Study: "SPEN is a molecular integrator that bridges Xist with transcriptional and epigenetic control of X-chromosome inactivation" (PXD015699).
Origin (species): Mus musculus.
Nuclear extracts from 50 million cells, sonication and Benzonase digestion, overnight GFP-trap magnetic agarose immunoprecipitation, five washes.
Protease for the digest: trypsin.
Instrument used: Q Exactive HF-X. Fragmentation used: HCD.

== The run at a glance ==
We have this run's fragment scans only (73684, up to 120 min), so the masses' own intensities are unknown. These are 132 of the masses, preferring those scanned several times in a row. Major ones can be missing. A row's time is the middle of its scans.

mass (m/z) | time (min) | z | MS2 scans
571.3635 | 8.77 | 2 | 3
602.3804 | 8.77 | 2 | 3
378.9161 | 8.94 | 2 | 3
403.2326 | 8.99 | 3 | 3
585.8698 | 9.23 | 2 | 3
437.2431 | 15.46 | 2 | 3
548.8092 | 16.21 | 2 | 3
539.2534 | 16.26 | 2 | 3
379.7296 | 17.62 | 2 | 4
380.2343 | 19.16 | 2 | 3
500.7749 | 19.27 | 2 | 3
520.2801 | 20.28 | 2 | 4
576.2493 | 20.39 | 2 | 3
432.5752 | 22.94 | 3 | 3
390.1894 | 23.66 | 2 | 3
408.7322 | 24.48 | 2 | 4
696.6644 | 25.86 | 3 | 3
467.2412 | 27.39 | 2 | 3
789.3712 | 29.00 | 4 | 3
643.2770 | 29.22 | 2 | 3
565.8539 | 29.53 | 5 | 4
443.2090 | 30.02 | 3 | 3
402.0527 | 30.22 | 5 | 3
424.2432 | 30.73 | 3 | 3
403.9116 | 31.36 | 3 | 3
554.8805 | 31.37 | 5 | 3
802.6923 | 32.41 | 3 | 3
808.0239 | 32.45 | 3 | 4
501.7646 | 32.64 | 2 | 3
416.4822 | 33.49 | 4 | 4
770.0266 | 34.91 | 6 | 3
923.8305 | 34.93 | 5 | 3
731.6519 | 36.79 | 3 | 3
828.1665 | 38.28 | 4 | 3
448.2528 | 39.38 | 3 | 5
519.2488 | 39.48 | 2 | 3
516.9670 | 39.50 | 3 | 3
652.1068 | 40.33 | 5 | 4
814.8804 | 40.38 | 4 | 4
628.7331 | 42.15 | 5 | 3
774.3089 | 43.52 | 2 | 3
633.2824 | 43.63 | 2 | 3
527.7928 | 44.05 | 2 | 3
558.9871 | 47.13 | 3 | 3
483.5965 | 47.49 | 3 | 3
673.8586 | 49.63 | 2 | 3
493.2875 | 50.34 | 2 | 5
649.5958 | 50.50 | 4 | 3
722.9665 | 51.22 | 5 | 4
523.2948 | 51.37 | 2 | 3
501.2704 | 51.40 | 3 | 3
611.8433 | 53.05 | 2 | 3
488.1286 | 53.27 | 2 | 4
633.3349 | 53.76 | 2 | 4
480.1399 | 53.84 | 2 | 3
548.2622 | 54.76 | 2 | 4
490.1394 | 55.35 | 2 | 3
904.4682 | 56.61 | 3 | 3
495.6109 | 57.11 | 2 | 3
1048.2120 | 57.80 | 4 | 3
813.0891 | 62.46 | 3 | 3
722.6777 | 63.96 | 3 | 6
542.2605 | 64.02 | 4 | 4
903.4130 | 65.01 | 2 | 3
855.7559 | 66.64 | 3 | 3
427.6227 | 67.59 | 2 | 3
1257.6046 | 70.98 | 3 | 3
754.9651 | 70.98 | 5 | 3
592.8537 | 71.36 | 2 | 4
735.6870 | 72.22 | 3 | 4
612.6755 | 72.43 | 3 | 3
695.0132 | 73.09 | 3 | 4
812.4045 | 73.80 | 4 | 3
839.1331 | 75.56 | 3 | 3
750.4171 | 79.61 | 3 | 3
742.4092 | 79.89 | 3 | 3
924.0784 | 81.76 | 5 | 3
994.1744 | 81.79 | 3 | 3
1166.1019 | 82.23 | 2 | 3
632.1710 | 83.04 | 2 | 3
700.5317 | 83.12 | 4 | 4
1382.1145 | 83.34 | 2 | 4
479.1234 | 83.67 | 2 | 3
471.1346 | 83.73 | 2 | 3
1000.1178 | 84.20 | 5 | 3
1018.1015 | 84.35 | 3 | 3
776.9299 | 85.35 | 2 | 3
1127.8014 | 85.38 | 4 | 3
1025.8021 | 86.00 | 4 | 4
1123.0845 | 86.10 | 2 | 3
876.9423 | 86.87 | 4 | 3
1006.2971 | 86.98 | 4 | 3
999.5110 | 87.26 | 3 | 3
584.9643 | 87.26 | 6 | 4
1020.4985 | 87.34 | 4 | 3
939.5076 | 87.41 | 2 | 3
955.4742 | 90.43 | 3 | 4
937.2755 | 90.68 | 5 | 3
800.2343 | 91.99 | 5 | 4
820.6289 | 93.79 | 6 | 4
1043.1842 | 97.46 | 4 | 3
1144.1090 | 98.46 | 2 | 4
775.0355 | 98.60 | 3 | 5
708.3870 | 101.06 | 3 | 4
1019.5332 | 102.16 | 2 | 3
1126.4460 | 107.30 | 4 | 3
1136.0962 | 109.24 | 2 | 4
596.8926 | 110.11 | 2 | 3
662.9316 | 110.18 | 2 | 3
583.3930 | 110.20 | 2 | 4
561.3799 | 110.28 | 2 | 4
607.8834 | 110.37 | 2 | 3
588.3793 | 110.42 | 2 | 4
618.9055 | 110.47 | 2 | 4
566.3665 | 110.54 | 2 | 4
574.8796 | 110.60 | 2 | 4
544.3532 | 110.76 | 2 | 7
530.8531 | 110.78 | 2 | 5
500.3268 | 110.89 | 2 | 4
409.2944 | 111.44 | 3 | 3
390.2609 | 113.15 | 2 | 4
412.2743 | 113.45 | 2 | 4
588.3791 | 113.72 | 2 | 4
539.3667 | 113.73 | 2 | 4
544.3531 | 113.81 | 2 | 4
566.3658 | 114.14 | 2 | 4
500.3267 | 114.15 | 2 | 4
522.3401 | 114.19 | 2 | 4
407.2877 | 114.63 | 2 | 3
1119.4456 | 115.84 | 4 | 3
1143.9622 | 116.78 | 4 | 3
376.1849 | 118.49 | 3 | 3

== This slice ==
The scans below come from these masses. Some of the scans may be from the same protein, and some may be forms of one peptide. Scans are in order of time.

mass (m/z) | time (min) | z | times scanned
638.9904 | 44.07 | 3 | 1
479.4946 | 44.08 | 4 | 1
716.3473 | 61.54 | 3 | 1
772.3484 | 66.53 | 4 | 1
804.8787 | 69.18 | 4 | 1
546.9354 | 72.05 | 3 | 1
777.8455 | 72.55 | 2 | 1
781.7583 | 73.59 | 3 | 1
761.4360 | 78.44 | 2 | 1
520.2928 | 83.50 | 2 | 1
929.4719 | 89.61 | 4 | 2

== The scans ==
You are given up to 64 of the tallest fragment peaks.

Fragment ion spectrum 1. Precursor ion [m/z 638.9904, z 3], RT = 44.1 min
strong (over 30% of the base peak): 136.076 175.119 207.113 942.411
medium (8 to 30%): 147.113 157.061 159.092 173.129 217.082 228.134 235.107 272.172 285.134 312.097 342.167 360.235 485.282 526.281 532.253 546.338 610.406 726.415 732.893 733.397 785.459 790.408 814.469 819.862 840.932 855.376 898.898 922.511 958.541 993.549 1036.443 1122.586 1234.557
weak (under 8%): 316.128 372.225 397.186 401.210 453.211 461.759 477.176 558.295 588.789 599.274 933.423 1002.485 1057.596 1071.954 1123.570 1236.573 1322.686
Proposed peptide: AYTDAASLEAHLSTHTVK
Match probability: 0.99
Other contenders: n/a
Protein: Zinc finger protein 384 (Zfp384, Q3U1E7)
Peak annotations: imm. Y at 136.076; a2 at 207.113; y16++ at 840.932; b2 at 235.107; y1 at 147.113; y15++ at 790.408; y14++ iso1 at 733.397; y14++ at 732.893; y7 at 785.459; y8 at 922.511; y10 at 1122.586; y9 at 993.549; y8++ at 461.759

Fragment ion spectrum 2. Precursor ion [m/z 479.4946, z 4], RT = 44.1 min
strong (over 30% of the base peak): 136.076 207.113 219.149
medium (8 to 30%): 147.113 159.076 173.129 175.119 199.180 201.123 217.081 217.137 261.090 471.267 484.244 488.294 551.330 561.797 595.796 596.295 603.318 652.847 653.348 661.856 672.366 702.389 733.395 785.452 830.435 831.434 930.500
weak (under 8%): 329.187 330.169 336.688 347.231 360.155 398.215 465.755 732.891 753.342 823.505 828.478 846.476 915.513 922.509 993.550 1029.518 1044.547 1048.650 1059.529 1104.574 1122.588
Same neutral mass as scan 1, in a different charge state and at about the same time. Recurring here: that scan's y1, y7, y8, y9, y10 and y14++.
Proposed peptide: AYTDAASLEAHLSTHTVK
Match probability: 0.99
Other contenders: n/a
Protein: Zinc finger protein 384 (Zfp384, Q3U1E7)
Peak annotations: imm. Y at 136.076; a2 at 207.113; y6 at 672.366; int. TD at 217.081; y1 at 147.113; y12++ at 661.856; int. SL-CO at 173.129; int. SL at 201.123; int. AS at 159.076; y7 at 785.452; y12-NH3++ at 653.348; y12-H2O++ at 652.847; y10++ at 561.797; y14++ iso1 at 733.395; y14++ at 732.891; y8 at 922.509; y6++ at 336.688; y9 at 993.550; y3 at 347.231; y10 at 1122.588; y10-H2O at 1104.574

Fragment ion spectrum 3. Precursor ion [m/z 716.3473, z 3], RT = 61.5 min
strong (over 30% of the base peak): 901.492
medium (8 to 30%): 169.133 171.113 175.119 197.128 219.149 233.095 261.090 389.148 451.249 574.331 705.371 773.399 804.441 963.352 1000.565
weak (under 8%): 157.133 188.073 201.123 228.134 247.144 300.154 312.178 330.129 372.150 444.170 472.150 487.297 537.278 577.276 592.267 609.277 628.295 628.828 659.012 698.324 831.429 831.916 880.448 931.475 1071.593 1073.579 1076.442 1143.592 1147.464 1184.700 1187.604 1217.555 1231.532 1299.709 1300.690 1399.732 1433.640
Proposed peptide: MEQMNDVDLAVPVMSPSRK
Match probability: 0.99
Other contenders: n/a
Protein: Mitochondrial mRNA pseudouridine synthase Rpusd3 (Rpusd3, Q14AI6)
Peak annotations: y8 at 901.492; y8++ at 451.249; y6 at 705.371; b8 at 963.352; int. VP-CO at 169.133; int. VP at 197.128; y5 at 574.331; b3 at 389.148; a2 at 233.095; b2 at 261.090; y9 at 1000.565; y7 at 804.441; int. AV at 171.113; y4 at 487.297; y10 at 1071.593; y12 at 1299.709; int. DLA at 300.154; int. NDVD at 444.170; b10 at 1147.464; b9 at 1076.442; int. DVD at 330.129

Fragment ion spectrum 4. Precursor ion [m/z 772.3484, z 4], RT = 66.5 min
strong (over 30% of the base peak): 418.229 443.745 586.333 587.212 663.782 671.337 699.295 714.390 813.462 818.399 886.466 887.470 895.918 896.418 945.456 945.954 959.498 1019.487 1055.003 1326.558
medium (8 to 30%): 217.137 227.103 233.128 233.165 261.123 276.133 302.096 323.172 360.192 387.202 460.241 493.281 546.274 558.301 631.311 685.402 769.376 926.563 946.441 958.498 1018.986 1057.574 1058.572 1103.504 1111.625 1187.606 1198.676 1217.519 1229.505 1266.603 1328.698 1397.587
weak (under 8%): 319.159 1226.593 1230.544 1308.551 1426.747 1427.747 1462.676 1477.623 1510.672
Proposed peptide: MLESGLPEMNDPYVLAPGDDDDHQKDGK
Match probability: 0.90
Other contenders: n/a
Protein: Zinc finger protein 384 (Zfp384, Q3U1E7)
Peak annotations: y12++ at 663.782; y12 at 1326.558; y13++ at 699.295; b6 at 631.311; a2 at 217.137; y13 at 1397.587; y11 at 1229.505; b11 at 1217.519; y3 at 319.159; y14 at 1510.672; y12-H2O at 1308.551; b13 at 1477.623

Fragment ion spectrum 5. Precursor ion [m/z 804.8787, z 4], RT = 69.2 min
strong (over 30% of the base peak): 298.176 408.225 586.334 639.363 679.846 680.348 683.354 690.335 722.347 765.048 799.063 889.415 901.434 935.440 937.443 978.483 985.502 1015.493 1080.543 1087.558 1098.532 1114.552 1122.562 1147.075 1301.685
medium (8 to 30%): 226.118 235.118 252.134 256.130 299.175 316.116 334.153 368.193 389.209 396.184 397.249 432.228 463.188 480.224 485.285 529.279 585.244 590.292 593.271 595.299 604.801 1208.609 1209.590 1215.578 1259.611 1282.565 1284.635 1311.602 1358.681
Proposed peptide: SSGEEFWTPPDFRGQHPFVNFDHLQGGK
Match probability: 0.90
Other contenders: n/a
Protein: RNA-binding protein 12B-B (Rbm12b2, Q66JV4)
Peak annotations: y20+++ at 765.048; y20++ at 1147.075; y9 at 1015.493; y19++ at 1098.532; y10 at 1114.552; y12++ iso1 at 680.348; y12++ at 679.846; y6 at 639.363; y12 at 1358.681; y7+++ at 252.134; y4 at 389.209; int. GEE at 316.116

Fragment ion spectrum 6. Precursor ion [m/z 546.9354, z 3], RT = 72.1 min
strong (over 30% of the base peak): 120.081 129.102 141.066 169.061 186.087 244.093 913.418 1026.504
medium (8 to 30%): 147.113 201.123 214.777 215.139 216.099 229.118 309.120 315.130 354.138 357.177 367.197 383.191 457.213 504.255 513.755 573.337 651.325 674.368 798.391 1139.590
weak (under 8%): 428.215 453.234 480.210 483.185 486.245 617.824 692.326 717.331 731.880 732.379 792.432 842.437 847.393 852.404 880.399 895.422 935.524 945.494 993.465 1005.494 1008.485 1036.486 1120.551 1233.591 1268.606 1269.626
Proposed peptide: ANANEILDFFHGYK
Match probability: 0.99
Other contenders: n/a
Protein: RNA-binding protein 12B-B (Rbm12b2, Q66JV4)
Peak annotations: b2 at 186.087; imm. F at 120.081; y8 at 1026.504; y7 at 913.418; b2-NH3 at 169.061; y1-H2O at 129.102; int. NE at 244.093; y4 at 504.255; int. ANE at 315.130; y6 at 798.391; y1 at 147.113; y3 at 367.197; int. LD-CO at 201.123; int. LD at 229.118; y5 at 651.325; y8++ at 513.755; int. NE-CO at 216.099; int. NEI at 357.177; y9 at 1139.590; y7++ at 457.213; b4-NH3 at 354.138; int. ANEI at 428.215; b5-NH3 at 483.185; y4-H2O at 486.245; y8-H2O at 1008.485

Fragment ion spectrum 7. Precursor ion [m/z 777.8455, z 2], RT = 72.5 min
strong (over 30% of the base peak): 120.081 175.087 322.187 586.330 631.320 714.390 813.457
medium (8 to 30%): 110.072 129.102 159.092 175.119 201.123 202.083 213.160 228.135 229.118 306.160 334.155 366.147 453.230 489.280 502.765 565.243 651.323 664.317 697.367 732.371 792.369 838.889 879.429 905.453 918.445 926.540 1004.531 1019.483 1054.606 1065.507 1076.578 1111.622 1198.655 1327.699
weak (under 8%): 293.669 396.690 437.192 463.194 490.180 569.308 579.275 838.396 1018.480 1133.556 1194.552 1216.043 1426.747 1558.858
Proposed peptide: SSGEEFWTPPDFR
Match probability: 0.99
Other contenders: n/a
Protein: RNA-binding protein 12B-B (Rbm12b2, Q66JV4)
Peak annotations: imm. F at 120.081; y5 at 631.320; y2 at 322.187; y6 at 732.371; y1 at 175.119; y7 at 918.445; imm. W at 159.092; y8 at 1065.507; y9 at 1194.552; b5 at 490.180

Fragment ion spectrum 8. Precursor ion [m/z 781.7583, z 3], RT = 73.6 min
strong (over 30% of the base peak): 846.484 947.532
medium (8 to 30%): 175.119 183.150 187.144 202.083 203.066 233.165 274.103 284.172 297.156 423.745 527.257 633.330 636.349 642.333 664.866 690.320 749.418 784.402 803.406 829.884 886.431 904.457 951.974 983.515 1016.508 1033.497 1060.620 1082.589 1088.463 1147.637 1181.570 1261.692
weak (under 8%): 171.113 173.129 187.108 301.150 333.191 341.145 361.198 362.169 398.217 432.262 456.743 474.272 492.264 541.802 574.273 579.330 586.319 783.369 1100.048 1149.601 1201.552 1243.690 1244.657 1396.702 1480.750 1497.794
Proposed peptide: KPGSLEATQAVNSLTPLGFVTGR
Match probability: 0.99
Other contenders: n/a
Protein: Little elongation complex subunit 1 (Ice1, E9Q286)
Peak annotations: y8 at 846.484; y9 at 947.532; b10 at 983.515; y6 at 636.349; b11 at 1082.589; y12 at 1261.692; y8++ at 423.745; y1 at 175.119; int. NS at 202.083; b13++ at 642.333; y11 at 1147.637; b13-H2O++ at 633.330; y10 at 1060.620; b10++ at 492.264; int. AV at 171.113; y3 at 333.191; y9++ at 474.272; b9++ at 456.743; int. ATQ at 301.150; y4 at 432.262; y12-NH3 at 1244.657; b15 at 1497.794; y12-H2O at 1243.690; y5 at 579.330; b11++ at 541.802; b15-NH3 at 1480.750
Probably co-isolated: FLHENQLTHTDLKPENILFVNSEFETLYNEHK/5 at m/z 780.79, with y2 at 284.172; b3 at 398.217; y4 at 527.257; y5 at 690.320; y6 at 803.406; y7 at 904.457; y8 at 1033.497

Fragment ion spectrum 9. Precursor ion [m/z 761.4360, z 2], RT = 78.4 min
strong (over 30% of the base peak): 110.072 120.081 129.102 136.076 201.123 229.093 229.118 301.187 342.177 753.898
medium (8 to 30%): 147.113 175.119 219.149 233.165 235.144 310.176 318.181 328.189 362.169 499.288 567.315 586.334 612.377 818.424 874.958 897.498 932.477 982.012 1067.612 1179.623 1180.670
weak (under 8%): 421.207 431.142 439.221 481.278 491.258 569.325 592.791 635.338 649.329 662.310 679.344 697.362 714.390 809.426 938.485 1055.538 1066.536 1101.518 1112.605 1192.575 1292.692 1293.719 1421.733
Proposed peptide: NNLLGLEGVLPTPGK
Match probability: 0.99
Other contenders: n/a
Protein: Grainyhead-like protein 3 homolog (Grhl3, Q5FWH3)
Peak annotations: y1-H2O at 129.102; b2 at 229.093; b3 at 342.177; y3 at 301.187; y1 at 147.113; y5 at 499.288; y11 at 1067.612; y9 at 897.498; y6 at 612.377; y5-H2O at 481.278
Probably co-isolated: VEVYADADEILQEEIKEYK/3 at m/z 762.05, with b2 at 229.118; y2 at 310.176; b3 at 328.189; y3 at 439.221; y4 at 567.315; y7 at 938.485; y8 at 1066.536; y9 at 1179.623

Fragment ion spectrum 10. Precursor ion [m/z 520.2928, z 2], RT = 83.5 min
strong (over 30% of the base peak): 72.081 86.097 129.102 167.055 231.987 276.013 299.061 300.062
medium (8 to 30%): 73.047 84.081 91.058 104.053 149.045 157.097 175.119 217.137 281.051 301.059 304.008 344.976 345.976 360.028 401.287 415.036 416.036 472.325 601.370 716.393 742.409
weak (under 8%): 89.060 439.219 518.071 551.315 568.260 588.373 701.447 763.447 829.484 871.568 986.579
Proposed peptide: [Gln->pyro-Glu]-QVLDEALLR
Match probability: 0.99
Other contenders: n/a
Protein: Mitochondrial mRNA pseudouridine synthase Rpusd3 (Rpusd3, Q14AI6)
Peak annotations: imm. L/I at 86.097; imm. V at 72.081; y6 at 716.393; y1 at 175.119; y4 at 472.325; y5 at 601.370; y3 at 401.287; b4 at 439.219; b5 at 568.260; y7 at 829.484

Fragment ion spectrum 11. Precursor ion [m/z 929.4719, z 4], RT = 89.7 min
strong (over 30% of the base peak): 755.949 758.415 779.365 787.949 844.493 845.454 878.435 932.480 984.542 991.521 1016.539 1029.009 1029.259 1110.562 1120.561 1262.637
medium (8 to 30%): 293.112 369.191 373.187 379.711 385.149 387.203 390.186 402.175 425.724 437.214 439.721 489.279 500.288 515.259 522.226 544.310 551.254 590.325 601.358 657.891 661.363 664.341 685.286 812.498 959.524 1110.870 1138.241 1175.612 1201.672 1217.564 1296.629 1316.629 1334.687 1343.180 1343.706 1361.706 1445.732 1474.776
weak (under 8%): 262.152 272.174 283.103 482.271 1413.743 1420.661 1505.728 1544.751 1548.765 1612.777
Proposed peptide: no peptide assigned

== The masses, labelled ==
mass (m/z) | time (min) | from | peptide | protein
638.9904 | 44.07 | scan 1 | AYTDAASLEAHLSTHTVK | Zfp384
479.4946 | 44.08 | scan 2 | AYTDAASLEAHLSTHTVK | Zfp384
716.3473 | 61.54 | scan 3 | MEQMNDVDLAVPVMSPSRK | Rpusd3
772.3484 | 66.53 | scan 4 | MLESGLPEMNDPYVLAPGDDDDHQKDGK | Zfp384
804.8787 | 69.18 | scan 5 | SSGEEFWTPPDFRGQHPFVNFDHLQGGK | Rbm12b2
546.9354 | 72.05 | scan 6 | ANANEILDFFHGYK | Rbm12b2
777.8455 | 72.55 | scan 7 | SSGEEFWTPPDFR | Rbm12b2
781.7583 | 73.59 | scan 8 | KPGSLEATQAVNSLTPLGFVTGR | Ice1
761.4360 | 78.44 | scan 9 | NNLLGLEGVLPTPGK | Grhl3
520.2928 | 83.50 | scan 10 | [Gln->pyro-Glu]-QVLDEALLR | Rpusd3
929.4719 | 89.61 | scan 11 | unknown | -

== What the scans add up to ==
- Scans 1, 2 and 4: 2 peptides of Zinc finger protein 384 (Zfp384, Q3U1E7). These scans cover residues 309-336 and 491-508 of its 667 residues.
- Scans 3 and 10: 2 peptides of Mitochondrial mRNA pseudouridine synthase Rpusd3 (Rpusd3, Q14AI6). These scans cover residues 185-203 and 281-289 of its 344 residues.
- Scans 5, 6 and 7: 3 peptides of RNA-binding protein 12B-B (Rbm12b2, Q66JV4). These scans cover residues 701-728 and 769-782 of its 834 residues.